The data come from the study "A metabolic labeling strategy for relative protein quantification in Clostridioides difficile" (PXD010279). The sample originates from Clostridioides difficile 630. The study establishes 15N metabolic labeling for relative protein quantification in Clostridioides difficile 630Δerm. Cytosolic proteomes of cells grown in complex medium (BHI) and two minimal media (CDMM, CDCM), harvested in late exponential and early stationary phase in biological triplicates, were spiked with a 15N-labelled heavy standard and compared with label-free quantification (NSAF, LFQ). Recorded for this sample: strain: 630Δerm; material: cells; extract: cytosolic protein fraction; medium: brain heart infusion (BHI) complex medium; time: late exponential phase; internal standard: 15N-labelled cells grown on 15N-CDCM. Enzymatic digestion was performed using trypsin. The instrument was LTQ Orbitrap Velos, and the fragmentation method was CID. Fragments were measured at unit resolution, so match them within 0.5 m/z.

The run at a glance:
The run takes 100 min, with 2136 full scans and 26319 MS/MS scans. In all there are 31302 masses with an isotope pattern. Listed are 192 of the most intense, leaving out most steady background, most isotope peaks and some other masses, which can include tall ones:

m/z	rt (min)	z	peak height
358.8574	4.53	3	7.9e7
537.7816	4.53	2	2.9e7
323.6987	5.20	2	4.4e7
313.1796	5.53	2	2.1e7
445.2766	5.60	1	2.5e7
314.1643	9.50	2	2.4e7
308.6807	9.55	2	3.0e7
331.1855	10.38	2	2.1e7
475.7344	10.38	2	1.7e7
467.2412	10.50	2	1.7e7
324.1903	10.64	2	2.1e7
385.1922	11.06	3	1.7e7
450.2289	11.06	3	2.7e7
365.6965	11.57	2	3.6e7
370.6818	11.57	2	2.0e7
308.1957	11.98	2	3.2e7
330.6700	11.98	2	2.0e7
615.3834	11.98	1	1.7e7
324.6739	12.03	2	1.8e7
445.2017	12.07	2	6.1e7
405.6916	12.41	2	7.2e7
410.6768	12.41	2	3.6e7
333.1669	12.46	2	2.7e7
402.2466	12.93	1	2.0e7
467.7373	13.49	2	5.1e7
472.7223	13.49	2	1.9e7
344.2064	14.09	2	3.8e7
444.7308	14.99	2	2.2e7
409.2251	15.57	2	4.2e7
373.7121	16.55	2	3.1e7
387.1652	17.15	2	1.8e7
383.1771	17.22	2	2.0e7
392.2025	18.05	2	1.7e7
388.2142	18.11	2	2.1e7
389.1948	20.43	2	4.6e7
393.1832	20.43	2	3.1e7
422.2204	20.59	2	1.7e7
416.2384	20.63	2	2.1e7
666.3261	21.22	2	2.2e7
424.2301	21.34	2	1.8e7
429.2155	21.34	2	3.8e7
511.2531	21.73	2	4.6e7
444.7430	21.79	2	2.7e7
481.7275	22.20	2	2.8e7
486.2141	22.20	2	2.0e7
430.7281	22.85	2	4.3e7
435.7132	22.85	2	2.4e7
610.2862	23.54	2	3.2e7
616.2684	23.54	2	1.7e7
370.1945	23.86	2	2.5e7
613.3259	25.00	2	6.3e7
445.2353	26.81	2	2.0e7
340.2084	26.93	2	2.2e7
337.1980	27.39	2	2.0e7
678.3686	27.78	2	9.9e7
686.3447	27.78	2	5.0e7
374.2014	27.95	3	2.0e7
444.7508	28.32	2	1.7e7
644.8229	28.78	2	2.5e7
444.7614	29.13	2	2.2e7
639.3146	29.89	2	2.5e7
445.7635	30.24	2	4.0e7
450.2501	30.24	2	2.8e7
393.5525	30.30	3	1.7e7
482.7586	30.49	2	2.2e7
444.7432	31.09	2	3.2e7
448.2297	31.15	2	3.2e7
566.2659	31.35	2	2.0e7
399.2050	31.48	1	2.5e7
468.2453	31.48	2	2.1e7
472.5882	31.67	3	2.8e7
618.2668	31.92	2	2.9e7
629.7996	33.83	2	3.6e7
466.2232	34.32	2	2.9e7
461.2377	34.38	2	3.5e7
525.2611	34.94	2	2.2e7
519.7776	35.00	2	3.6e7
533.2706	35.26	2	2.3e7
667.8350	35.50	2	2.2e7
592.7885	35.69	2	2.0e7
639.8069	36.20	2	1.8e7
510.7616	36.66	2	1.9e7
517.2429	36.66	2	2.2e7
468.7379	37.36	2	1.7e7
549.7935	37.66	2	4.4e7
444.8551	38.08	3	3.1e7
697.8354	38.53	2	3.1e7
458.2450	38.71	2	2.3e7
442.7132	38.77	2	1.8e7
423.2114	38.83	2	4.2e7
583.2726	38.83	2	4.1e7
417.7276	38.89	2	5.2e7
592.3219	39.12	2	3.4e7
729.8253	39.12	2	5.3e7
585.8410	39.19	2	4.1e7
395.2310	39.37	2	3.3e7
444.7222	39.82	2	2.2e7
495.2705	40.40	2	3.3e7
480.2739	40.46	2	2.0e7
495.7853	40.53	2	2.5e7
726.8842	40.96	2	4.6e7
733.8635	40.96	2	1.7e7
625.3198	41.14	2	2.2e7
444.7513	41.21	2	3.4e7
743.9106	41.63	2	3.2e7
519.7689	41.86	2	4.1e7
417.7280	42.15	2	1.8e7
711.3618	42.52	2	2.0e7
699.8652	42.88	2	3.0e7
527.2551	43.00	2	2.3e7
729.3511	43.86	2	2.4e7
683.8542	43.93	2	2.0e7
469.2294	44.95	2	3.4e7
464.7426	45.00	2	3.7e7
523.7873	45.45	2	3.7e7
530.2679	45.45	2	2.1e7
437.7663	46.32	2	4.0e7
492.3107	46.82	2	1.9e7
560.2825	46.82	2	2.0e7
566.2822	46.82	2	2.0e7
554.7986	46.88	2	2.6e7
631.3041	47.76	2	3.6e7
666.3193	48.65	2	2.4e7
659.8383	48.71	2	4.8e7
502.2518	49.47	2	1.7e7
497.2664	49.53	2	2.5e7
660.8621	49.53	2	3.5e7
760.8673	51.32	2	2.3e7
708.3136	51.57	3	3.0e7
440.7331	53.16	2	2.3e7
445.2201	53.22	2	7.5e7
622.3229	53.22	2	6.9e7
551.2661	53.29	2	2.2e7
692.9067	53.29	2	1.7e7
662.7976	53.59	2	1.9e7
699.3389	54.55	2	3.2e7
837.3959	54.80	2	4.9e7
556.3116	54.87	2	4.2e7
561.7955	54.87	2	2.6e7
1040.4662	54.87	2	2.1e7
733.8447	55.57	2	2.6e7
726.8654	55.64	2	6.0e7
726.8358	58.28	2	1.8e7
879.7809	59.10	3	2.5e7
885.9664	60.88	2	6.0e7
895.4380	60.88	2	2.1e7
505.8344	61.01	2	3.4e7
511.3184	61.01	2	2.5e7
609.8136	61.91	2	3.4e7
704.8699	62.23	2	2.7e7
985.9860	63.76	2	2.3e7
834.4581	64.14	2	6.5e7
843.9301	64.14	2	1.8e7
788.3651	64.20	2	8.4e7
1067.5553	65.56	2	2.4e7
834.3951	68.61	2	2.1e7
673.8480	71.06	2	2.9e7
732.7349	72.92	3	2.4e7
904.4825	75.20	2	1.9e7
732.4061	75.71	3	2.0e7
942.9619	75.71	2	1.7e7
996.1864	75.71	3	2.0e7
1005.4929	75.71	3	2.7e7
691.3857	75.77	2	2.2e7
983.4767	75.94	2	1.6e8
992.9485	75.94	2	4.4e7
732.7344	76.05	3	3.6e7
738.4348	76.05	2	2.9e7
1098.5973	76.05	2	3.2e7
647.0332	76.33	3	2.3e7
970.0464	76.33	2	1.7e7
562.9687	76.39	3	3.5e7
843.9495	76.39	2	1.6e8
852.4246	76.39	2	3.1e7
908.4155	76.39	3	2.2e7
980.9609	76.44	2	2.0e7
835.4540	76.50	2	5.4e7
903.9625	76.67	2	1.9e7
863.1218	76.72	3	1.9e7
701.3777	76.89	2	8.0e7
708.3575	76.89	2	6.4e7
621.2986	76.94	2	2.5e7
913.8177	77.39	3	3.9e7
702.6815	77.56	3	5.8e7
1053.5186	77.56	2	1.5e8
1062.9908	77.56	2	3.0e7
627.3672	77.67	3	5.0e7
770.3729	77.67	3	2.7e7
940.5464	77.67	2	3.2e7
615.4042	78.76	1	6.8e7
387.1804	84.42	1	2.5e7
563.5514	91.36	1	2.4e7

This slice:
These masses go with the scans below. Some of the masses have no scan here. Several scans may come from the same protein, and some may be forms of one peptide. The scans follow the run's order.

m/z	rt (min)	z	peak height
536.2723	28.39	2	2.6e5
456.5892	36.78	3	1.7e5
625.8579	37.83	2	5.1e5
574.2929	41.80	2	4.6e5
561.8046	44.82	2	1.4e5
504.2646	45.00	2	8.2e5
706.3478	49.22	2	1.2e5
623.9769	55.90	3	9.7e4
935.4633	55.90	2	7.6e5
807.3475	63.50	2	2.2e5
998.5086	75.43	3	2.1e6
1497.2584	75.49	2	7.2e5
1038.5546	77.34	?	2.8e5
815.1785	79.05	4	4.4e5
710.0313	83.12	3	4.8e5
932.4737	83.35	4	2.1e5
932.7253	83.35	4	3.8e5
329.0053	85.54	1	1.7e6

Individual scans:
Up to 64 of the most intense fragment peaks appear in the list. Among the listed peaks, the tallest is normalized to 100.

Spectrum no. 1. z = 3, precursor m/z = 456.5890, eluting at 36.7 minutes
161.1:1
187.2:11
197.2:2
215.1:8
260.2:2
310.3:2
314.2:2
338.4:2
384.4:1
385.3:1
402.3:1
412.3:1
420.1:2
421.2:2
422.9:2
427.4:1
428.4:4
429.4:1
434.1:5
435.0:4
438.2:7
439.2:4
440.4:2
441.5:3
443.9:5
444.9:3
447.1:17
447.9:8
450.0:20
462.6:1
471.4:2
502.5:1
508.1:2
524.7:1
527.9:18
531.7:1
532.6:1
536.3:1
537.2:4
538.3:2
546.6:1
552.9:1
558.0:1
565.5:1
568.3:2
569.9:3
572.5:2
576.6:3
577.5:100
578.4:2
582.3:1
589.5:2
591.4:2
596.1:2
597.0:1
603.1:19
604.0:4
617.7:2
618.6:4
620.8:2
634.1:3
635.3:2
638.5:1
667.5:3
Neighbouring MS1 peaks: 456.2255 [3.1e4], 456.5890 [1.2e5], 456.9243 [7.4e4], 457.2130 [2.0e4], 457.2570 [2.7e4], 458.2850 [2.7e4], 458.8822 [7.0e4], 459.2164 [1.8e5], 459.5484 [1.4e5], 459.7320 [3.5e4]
Sequences that fit:
- TLVIQEEHGTLK (prob. 90%)
Protein: UxaA family hydrolase (KRQ00_003726, A0A9P3WVX4)
Peak assignments:
577.5 → y10²⁺
527.9 → y9²⁺
187.2 → a2
215.1 → b2
634.1 → y11²⁺
197.2 → b2-H2O
260.2 → y2
314.2 → b3

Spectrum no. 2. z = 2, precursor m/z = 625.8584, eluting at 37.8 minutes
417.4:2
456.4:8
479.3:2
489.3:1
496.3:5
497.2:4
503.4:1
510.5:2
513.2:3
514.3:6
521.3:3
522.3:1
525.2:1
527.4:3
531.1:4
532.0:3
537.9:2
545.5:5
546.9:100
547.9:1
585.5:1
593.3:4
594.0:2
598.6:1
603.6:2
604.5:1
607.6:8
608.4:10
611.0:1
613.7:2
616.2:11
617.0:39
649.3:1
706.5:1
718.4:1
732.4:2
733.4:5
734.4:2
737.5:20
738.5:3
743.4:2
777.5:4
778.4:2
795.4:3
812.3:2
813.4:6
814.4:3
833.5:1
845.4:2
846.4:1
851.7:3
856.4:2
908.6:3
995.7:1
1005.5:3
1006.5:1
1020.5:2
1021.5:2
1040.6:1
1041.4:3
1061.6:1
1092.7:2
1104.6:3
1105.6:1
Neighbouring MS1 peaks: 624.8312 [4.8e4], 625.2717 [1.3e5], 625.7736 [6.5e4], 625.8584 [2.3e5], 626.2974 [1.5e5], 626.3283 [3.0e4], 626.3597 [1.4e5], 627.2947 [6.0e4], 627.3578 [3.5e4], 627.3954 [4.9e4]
Sequences that fit:
- GTPSGNPIAPVIK (prob. 98%)
Protein: UxaA family hydrolase (KRQ00_003726, A0A9P3WVX4)
Peak assignments:
546.9 → y11²⁺
617.0 → precursor-H2O²⁺
737.5 → y7
456.4 → y4
514.3 → b6
496.3 → b6-H2O
777.5 → b9-H2O
593.3 → b7-H2O
851.7 → y8
795.4 → b9
738.5 → y7+i
1104.6 → b12
527.4 → y5
908.6 → y9
1092.7 → y11
1105.6 → b12+i

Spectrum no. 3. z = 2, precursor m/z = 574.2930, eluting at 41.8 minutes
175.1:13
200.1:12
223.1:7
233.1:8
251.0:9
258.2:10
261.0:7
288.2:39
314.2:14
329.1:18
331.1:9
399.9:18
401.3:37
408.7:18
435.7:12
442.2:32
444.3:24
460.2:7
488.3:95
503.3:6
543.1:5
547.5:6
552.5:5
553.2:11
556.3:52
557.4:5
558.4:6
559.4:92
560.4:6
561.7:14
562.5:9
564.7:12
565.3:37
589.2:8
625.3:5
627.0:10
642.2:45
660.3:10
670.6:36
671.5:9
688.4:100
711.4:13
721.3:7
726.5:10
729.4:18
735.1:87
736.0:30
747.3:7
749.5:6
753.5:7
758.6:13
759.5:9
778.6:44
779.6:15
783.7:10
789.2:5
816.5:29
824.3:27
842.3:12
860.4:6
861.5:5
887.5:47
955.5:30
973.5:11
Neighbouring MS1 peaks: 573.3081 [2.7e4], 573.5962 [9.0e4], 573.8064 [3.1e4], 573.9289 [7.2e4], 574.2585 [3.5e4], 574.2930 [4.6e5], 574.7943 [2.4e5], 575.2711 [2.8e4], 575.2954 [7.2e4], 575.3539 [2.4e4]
Sequences that fit:
- EMAQEASLLR (prob. 99%)
Protein: UxaA family hydrolase (KRQ00_003726, A0A9P3WVX4)
Peak assignments:
688.4 → y6
488.3 → y4
559.4 → y5
887.5 → y8
642.2 → b6-H2O
288.2 → y2
401.3 → y3
565.3 → precursor-H2O²⁺
442.2 → b4-H2O
955.5 → b9-H2O
816.5 → y7
444.3 → y8²⁺
408.7 → y7²⁺
729.4 → b7-H2O
314.2 → b3-H2O
175.1 → y1
842.3 → b8-H2O
973.5 → b9
660.3 → b6
589.2 → b5
233.1 → a2
460.2 → b4
747.3 → b7
261.0 → b2
560.4 → y5+i
860.4 → b8

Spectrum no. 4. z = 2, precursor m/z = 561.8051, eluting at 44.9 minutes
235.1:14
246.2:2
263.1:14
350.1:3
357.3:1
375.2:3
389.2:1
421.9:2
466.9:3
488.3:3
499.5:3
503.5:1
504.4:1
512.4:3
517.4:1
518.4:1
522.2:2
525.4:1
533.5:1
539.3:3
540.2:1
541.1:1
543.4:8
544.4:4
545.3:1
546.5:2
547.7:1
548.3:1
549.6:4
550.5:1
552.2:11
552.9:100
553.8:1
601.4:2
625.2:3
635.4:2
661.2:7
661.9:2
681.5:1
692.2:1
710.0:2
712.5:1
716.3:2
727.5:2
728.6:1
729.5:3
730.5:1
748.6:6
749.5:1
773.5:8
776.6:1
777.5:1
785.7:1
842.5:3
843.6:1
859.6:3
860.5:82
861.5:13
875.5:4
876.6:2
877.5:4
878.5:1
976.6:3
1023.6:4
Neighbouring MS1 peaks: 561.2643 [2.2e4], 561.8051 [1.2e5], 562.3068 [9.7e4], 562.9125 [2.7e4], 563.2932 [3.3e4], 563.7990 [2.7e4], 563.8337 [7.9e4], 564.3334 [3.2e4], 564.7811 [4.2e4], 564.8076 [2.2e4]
Sequences that fit:
- VYSGDLIEVK (prob. 99%)
Protein: Pseudouridine synthase (CD630_10600, Q18AQ9)
Peak assignments:
552.9 → precursor-H2O²⁺
860.5 → y8
235.1 → a2
263.1 → b2
861.5 → y8+i
773.5 → y7
1023.6 → y9
877.5 → b8
512.4 → y9²⁺
842.5 → y8-H2O
375.2 → y3
976.6 → b9
350.1 → b3
488.3 → y4
601.4 → y5
878.5 → b8+i
843.6 → y8-H2O+i

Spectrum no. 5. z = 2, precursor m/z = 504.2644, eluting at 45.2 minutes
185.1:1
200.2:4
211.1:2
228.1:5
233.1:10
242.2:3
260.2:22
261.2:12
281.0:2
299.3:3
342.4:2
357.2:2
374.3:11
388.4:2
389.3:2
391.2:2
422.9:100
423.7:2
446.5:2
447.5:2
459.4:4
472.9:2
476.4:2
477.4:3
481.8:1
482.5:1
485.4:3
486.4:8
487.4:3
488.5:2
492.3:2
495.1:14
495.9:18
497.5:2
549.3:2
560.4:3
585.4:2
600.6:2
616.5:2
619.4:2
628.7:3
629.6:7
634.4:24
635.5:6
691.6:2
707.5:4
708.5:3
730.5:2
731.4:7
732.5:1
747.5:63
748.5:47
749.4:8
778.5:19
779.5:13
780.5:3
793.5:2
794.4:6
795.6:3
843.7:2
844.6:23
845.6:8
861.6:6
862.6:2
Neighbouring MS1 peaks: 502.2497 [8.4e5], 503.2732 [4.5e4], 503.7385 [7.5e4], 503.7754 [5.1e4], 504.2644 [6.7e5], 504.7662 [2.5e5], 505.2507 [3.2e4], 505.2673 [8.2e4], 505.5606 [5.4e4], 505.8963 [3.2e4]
Sequences that fit:
- YPLMNEIK (prob. 99%)
Protein: Aldehyde-alcohol dehydrogenase (adhE_1, A0AB74Q8D4)
Peak assignments:
422.9 → y7²⁺
747.5 → y6
634.4 → y5
844.6 → y7
260.2 → y2
374.3 → b3
233.1 → a2
845.6 → y7+i
486.4 → y4-NH3
731.4 → b6-NH3
635.5 → y5+i
861.6 → b7
477.4 → a4
242.2 → y2-H2O
485.4 → y4-H2O
389.3 → y3
862.6 → b7+i
619.4 → b5
732.5 → b6-NH3+i

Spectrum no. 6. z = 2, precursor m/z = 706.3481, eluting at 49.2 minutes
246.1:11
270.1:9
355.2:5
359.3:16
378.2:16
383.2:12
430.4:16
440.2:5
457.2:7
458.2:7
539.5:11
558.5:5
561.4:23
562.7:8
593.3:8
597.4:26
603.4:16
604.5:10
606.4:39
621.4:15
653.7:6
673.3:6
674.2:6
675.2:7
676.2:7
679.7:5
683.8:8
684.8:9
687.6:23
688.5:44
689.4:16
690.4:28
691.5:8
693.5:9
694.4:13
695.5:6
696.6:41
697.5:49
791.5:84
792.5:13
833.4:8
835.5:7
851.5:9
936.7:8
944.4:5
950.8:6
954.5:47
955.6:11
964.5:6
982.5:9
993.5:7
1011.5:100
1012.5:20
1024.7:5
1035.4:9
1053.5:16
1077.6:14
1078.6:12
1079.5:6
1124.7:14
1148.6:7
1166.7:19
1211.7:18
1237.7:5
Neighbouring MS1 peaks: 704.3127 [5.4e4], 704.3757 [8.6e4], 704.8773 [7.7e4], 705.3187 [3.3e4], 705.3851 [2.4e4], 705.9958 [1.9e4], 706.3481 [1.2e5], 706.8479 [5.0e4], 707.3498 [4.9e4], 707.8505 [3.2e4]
Sequences that fit:
- AESLGYTEMAIAR (prob. 99%)
Protein: UxaA family hydrolase (KRQ00_003726, A0A9P3WVX4)
Peak assignments:
1011.5 → y9
791.5 → y7
697.5 → precursor-H2O²⁺
954.5 → y8
606.4 → y11²⁺
690.4 → y6
597.4 → y11-H2O²⁺
561.4 → y5
1012.5 → y9+i
1166.7 → b11
1211.7 → y11
603.4 → b6-H2O
359.3 → y3
430.4 → y4
1053.5 → b10
621.4 → b6
1124.7 → y10
694.4 → a7
792.5 → y7+i
383.2 → b4-H2O
246.1 → y2
955.6 → y8+i
851.5 → b8
982.5 → b9
270.1 → b3-H2O
1035.4 → b10-H2O
833.4 → b8-H2O
593.3 → a6
691.5 → y6+i
1148.6 → b11-H2O
458.2 → b5
993.5 → y9-H2O
673.3 → y6-NH3
964.5 → b9-H2O
1237.7 → b12
440.2 → b5-H2O

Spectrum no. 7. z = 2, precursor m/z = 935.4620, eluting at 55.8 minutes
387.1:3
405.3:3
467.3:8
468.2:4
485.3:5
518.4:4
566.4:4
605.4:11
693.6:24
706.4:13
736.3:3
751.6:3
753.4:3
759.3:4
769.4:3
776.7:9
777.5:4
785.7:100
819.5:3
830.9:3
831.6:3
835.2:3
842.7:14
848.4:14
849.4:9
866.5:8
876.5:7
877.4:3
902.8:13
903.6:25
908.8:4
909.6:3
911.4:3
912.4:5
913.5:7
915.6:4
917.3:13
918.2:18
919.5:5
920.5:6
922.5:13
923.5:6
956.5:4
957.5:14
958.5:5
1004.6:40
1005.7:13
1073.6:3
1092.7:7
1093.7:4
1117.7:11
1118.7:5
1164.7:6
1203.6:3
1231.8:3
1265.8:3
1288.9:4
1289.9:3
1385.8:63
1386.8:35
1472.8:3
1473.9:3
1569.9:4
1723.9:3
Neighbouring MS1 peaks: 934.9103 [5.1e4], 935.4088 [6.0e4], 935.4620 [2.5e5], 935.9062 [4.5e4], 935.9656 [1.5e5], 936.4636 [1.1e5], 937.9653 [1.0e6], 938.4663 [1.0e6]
Sequences that fit:
- EGNPSPGNIAGGLTSLEEK (prob. 99%)
Protein: UxaA family hydrolase (KRQ00_003726, A0A9P3WVX4)
Peak assignments:
785.7 → y16²⁺
1385.8 → y14
1004.6 → y10
1386.8 → y14+i
693.6 → y14²⁺
842.7 → y17²⁺
848.4 → b9-H2O
1005.7 → y10+i
706.4 → y6
605.4 → y5
1117.7 → y11
776.7 → y16-H2O²⁺
866.5 → b9
876.5 → y8
1164.7 → b13
920.5 → b10-NH3
919.5 → b10-H2O
485.3 → b5
1118.7 → y11+i
1569.9 → y16
915.6 → y9-H2O
518.4 → y4
1265.8 → b14
819.5 → y7
1231.8 → y12
1472.8 → y15
877.4 → y8+i
753.4 → b8
1473.9 → y15+i
405.3 → y3
736.3 → b8-NH3

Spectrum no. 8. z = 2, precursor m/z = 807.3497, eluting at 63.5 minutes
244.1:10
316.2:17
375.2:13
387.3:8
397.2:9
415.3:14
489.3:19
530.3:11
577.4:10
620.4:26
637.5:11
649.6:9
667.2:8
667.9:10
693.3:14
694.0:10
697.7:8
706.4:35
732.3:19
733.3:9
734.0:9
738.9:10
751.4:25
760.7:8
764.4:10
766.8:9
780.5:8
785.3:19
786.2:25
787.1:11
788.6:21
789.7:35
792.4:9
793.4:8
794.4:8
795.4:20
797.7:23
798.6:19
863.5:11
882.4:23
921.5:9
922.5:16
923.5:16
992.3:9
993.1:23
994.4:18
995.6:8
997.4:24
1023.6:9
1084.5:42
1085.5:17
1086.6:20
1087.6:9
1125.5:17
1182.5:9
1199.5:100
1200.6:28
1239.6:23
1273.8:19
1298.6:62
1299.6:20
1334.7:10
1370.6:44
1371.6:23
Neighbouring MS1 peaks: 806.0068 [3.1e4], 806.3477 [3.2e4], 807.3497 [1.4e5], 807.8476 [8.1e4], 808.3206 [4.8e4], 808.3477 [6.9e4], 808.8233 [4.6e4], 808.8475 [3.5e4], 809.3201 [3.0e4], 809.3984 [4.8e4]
Sequences that fit:
- MAIVDSDMMMNMPK (prob. 99%)
Protein: Aldehyde-alcohol dehydrogenase (adhE_1, A0AB74Q8D4)
Peak assignments:
1199.5 → y10
1298.6 → y11
1370.6 → b12
1084.5 → y9
706.4 → y12²⁺
1200.6 → y10+i
620.4 → y5
751.4 → y6
997.4 → y8
1371.6 → b12+i
1239.6 → b11
882.4 → y7
1299.6 → y11+i
489.3 → y4
732.3 → b7
1085.5 → y9+i
1125.5 → b10
316.2 → b3
415.3 → b4
375.2 → y3
863.5 → b8
530.3 → b5
244.1 → y2
1182.5 → y10-NH3
733.3 → b7+i
387.3 → a4

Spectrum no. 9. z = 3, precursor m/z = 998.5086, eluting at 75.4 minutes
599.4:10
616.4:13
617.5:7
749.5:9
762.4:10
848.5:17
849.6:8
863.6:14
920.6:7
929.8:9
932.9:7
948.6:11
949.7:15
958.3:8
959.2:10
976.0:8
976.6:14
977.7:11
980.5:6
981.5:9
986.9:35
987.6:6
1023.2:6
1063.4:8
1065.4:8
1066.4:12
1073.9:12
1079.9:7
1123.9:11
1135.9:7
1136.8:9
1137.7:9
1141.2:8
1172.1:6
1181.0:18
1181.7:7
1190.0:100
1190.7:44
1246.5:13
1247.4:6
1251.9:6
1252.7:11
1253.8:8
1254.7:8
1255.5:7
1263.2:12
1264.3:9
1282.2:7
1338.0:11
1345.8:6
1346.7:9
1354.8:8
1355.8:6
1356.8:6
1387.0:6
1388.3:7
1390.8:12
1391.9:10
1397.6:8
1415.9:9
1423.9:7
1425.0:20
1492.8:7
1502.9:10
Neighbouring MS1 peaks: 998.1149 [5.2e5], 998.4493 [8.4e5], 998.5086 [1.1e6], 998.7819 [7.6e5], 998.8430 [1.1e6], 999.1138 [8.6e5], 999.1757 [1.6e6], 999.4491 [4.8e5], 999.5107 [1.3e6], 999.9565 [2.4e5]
Sequences that fit:
- ANFVAIPTSAGTGSEVTPFAVITDQDTGVK (prob. 90%)
Protein: Aldehyde-alcohol dehydrogenase (adhE_1, A0AB74Q8D4)
Peak assignments:
1190.0 → y24²⁺
863.6 → y8
976.6 → y9
616.4 → b6
1246.5 → y25²⁺
1066.4 → b22²⁺
1390.8 → y13
1391.9 → y13+i
1502.9 → b16
762.4 → y7
599.4 → b6-NH3
1141.2 → y23²⁺
617.5 → b6+i

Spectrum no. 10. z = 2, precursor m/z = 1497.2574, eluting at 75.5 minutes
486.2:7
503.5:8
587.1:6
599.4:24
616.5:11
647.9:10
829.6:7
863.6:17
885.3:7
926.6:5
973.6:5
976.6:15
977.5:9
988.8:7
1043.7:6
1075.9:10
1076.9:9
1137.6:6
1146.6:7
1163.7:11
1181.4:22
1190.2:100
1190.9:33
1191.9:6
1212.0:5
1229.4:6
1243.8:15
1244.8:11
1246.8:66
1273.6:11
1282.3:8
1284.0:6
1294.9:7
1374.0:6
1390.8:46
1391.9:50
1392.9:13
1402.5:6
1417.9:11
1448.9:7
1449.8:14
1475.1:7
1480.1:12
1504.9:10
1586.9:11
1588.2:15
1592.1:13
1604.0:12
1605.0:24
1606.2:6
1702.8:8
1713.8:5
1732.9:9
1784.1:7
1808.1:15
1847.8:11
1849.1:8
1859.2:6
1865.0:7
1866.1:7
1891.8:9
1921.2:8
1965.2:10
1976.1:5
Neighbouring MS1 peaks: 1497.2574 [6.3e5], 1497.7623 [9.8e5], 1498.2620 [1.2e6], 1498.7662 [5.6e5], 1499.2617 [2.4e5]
The same neutral mass as scan 9, in a different charge state and at about the same time. Recurring here: that scan's b6, y8, y9 and y13.
Sequences that fit:
- ANFVAIPTSAGTGSEVTPFAVITDQDTGVK (prob. 90%)
Protein: Aldehyde-alcohol dehydrogenase (adhE_1, A0AB74Q8D4)
Peak assignments:
1390.8 → y13
599.4 → b6-NH3
863.6 → y8
976.6 → y9
1604.0 → b17
1586.9 → b17-NH3
1847.8 → b19
616.5 → b6
1075.9 → y10
1965.2 → y19
977.5 → y9+i
503.5 → b5
1146.6 → y11
1374.0 → y13-NH3

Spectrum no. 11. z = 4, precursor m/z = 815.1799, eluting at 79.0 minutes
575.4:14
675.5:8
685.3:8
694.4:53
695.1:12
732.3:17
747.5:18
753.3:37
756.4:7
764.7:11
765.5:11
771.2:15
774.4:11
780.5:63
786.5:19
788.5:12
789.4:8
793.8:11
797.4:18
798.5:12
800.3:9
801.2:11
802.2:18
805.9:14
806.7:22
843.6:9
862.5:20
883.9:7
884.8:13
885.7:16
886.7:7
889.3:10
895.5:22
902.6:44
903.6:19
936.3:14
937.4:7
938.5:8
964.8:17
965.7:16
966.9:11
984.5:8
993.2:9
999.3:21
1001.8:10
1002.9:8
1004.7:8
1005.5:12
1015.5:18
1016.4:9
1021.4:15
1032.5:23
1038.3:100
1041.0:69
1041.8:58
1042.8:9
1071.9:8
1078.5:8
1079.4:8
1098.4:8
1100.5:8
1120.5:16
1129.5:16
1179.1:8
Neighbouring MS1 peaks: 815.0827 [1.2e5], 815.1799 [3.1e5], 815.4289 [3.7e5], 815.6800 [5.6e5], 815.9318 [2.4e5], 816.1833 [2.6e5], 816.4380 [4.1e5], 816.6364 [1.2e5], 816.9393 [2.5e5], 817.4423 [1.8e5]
Sequences that fit:
- EQVIIENKKENEVMSVGLDTVNNVESLVK (prob. 99%)
Protein: Aldehyde-alcohol dehydrogenase (adhE_1, A0AB74Q8D4)
Peak assignments:
694.4 → y13²⁺ or b6-H2O
902.6 → y8 or y17²⁺
753.3 → b20³⁺
1021.4 → b18²⁺
575.4 → y5
788.5 → y7
1078.5 → b19²⁺
984.5 → y9-NH3
789.4 → y7+i

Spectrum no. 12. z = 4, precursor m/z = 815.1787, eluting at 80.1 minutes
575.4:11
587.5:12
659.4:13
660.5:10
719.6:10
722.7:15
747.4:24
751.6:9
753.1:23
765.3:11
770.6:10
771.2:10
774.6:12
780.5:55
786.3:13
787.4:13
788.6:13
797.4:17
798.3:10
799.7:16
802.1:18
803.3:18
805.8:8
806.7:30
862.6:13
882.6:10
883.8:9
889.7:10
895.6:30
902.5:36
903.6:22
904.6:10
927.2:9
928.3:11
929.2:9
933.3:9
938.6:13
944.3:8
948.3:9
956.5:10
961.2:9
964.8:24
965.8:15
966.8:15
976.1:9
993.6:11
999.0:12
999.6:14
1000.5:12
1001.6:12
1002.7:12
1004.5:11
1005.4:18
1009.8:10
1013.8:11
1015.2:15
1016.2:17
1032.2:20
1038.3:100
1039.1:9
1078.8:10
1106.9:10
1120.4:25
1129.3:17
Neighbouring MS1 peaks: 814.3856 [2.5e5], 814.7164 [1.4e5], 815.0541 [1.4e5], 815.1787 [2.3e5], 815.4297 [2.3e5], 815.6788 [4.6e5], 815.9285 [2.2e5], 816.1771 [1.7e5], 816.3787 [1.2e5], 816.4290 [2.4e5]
Same precursor as scan 11. Recurring here: scan 11's b19²⁺, y5 and y7.
Sequences that fit:
- EQVIIENKKENEVMSVGLDTVNNVESLVK (prob. 90%)
Protein: Aldehyde-alcohol dehydrogenase (adhE_1, A0AB74Q8D4)
Peak assignments:
1038.3 → b28³⁺
902.5 → y8
895.6 → b24³⁺
964.8 → b17²⁺
903.6 → y8+i
1129.3 → b20²⁺
788.6 → y7
787.4 → y15²⁺
575.4 → y5
1078.8 → b19²⁺

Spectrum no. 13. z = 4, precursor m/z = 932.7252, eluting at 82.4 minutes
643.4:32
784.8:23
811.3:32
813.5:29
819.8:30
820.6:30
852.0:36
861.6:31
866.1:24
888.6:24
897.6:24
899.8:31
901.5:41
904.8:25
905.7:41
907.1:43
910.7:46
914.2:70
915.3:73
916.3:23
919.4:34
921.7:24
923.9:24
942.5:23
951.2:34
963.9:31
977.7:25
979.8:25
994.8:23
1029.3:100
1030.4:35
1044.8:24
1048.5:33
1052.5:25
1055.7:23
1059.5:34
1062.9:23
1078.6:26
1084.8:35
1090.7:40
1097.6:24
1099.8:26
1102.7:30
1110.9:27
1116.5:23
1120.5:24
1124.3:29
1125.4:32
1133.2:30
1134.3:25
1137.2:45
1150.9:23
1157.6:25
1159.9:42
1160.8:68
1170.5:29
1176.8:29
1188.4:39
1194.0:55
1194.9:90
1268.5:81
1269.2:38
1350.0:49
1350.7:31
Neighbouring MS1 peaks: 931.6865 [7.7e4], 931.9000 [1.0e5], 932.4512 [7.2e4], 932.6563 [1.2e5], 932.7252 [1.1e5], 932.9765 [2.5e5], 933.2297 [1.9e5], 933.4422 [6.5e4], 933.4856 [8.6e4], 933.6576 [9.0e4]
Sequences that fit:
- SLTSASGIDALTHALEAYVSM[Oxidation]LATDYTN[Deamidated]GLALQAIK via the M+1 peak (prob. 50%)
Protein: Aldehyde-alcohol dehydrogenase (adhE_1, A0AB74Q8D4), if the peptide is right
Peak assignments:
1268.5 → b25²⁺
1350.0 → b26²⁺
1159.9 → b23²⁺
901.5 → b18²⁺
951.2 → b19²⁺
643.4 → y6
963.9 → y18²⁺
813.5 → y8
904.8 → y25³⁺
994.8 → b20²⁺

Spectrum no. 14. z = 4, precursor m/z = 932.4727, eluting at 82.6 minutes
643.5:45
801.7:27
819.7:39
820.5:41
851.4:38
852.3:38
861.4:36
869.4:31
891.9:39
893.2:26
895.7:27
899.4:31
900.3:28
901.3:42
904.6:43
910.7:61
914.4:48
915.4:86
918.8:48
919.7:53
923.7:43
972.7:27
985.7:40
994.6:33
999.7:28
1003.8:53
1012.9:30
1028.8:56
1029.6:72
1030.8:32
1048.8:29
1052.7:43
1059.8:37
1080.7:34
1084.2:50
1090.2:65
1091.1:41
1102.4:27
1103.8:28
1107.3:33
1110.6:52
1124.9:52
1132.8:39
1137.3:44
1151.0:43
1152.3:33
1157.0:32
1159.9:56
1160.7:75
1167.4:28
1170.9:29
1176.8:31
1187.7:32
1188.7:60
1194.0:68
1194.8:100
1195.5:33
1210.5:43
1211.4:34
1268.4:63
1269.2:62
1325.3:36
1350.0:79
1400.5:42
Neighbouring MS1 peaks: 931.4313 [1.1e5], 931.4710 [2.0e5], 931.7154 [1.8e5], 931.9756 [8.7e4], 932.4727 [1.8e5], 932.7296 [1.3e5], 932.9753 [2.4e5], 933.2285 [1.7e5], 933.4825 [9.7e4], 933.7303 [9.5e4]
Sequences that fit:
- SLTSASGIDALTHALEAYVSM[Oxidation]LATDYTN[Deamidated]GLALQAIK (prob. 50%)
Protein: Aldehyde-alcohol dehydrogenase (adhE_1, A0AB74Q8D4), if the peptide is right
Peak assignments:
1350.0 → b26²⁺
1029.6 → y10
1268.4 → b25²⁺
1124.9 → b22²⁺
643.5 → y6
1210.5 → b24²⁺
1400.5 → b27²⁺
1080.7 → y20²⁺
994.6 → b20²⁺
1030.8 → y10+i

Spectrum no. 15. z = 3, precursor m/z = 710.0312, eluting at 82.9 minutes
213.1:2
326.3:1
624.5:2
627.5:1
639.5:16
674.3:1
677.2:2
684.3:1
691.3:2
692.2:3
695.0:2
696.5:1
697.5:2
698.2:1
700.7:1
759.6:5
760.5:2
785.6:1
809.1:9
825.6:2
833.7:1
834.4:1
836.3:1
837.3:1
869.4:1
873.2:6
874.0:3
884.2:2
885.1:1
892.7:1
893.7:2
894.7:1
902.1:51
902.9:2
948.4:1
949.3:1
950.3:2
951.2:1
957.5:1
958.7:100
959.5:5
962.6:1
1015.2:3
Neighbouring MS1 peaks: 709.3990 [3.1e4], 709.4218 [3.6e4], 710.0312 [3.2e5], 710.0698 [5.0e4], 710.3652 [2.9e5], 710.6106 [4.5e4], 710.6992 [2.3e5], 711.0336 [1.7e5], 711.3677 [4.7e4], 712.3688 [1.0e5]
Sequences that fit:
- VLIGEVESVEIEEAFAHEK (prob. 90%)
Protein: Aldehyde-alcohol dehydrogenase (adhE_1, A0AB74Q8D4)
Peak assignments:
958.7 → y17²⁺
902.1 → y16²⁺
639.5 → y17³⁺
809.1 → y14²⁺
873.2 → y15²⁺
759.6 → y13²⁺
1015.2 → y18²⁺
677.2 → y18³⁺
695.0 → y12²⁺

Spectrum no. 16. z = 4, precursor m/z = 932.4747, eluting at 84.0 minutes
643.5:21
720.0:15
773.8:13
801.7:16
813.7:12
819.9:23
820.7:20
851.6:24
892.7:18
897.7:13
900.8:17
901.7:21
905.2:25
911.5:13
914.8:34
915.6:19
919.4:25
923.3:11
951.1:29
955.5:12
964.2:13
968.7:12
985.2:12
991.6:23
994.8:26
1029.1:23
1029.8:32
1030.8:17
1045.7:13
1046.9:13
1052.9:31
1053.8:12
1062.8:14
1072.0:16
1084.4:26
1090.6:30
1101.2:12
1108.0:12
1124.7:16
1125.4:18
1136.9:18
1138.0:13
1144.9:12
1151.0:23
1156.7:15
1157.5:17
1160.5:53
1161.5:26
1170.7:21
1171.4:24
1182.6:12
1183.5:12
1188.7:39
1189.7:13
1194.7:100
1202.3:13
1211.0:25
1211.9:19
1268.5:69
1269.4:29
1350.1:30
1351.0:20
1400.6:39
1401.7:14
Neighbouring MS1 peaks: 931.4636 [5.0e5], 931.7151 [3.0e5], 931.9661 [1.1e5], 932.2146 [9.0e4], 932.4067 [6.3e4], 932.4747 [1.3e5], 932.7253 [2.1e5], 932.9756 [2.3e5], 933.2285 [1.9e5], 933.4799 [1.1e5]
Sequences that fit: unassigned

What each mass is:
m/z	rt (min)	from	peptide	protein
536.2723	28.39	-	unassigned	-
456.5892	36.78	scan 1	TLVIQEEHGTLK	UxaA family hydrolase (A0A9P3WVX4)
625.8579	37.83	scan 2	GTPSGNPIAPVIK	UxaA family hydrolase (A0A9P3WVX4)
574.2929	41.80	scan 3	EMAQEASLLR	UxaA family hydrolase (A0A9P3WVX4)
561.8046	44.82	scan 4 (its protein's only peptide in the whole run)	VYSGDLIEVK	Pseudouridine synthase (Q18AQ9) (rests on one peptide)
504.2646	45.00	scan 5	YPLMNEIK	Aldehyde-alcohol dehydrogenase (A0AB74Q8D4)
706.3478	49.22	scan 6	AESLGYTEMAIAR	UxaA family hydrolase (A0A9P3WVX4)
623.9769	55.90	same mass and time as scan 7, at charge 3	EGNPSPGNIAGGLTSLEEK	UxaA family hydrolase (A0A9P3WVX4)
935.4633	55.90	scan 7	EGNPSPGNIAGGLTSLEEK	UxaA family hydrolase (A0A9P3WVX4)
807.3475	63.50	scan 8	MAIVDSDMMMNMPK	Aldehyde-alcohol dehydrogenase (A0AB74Q8D4)
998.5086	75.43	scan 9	ANFVAIPTSAGTGSEVTPFAVITDQDTGVK	Aldehyde-alcohol dehydrogenase (A0AB74Q8D4)
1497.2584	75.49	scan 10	ANFVAIPTSAGTGSEVTPFAVITDQDTGVK	Aldehyde-alcohol dehydrogenase (A0AB74Q8D4)
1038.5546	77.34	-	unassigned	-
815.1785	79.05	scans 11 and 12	EQVIIENKKENEVMSVGLDTVNNVESLVK	Aldehyde-alcohol dehydrogenase (A0AB74Q8D4)
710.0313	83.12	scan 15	VLIGEVESVEIEEAFAHEK	Aldehyde-alcohol dehydrogenase (A0AB74Q8D4)
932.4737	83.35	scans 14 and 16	SLTSASGIDALTHALEAYVSM[Oxidation]LATDYTN[Deamidated]GLALQAIK (uncertain)	Aldehyde-alcohol dehydrogenase (A0AB74Q8D4), if the peptide is right
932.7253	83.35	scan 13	SLTSASGIDALTHALEAYVSM[Oxidation]LATDYTN[Deamidated]GLALQAIK via the M+1 peak (uncertain)	Aldehyde-alcohol dehydrogenase (A0AB74Q8D4), if the peptide is right
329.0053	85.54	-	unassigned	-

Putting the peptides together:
- Scans 1, 2, 3, 6 and 7: 5 peptides of UxaA family hydrolase (KRQ00_003726, A0A9P3WVX4). These scans cover residues 106-117, 128-137, 229-247, 306-318 and 369-381 of its 386 residues.
- Scans 5, 8, 9, 10, 11, 12 and 15: 5 peptides of Aldehyde-alcohol dehydrogenase (adhE_1, A0AB74Q8D4). These scans cover residues 5-33, 338-356, 611-640, 652-665 and 867-874 of its 884 residues. Scans 13 and 14 may belong here too.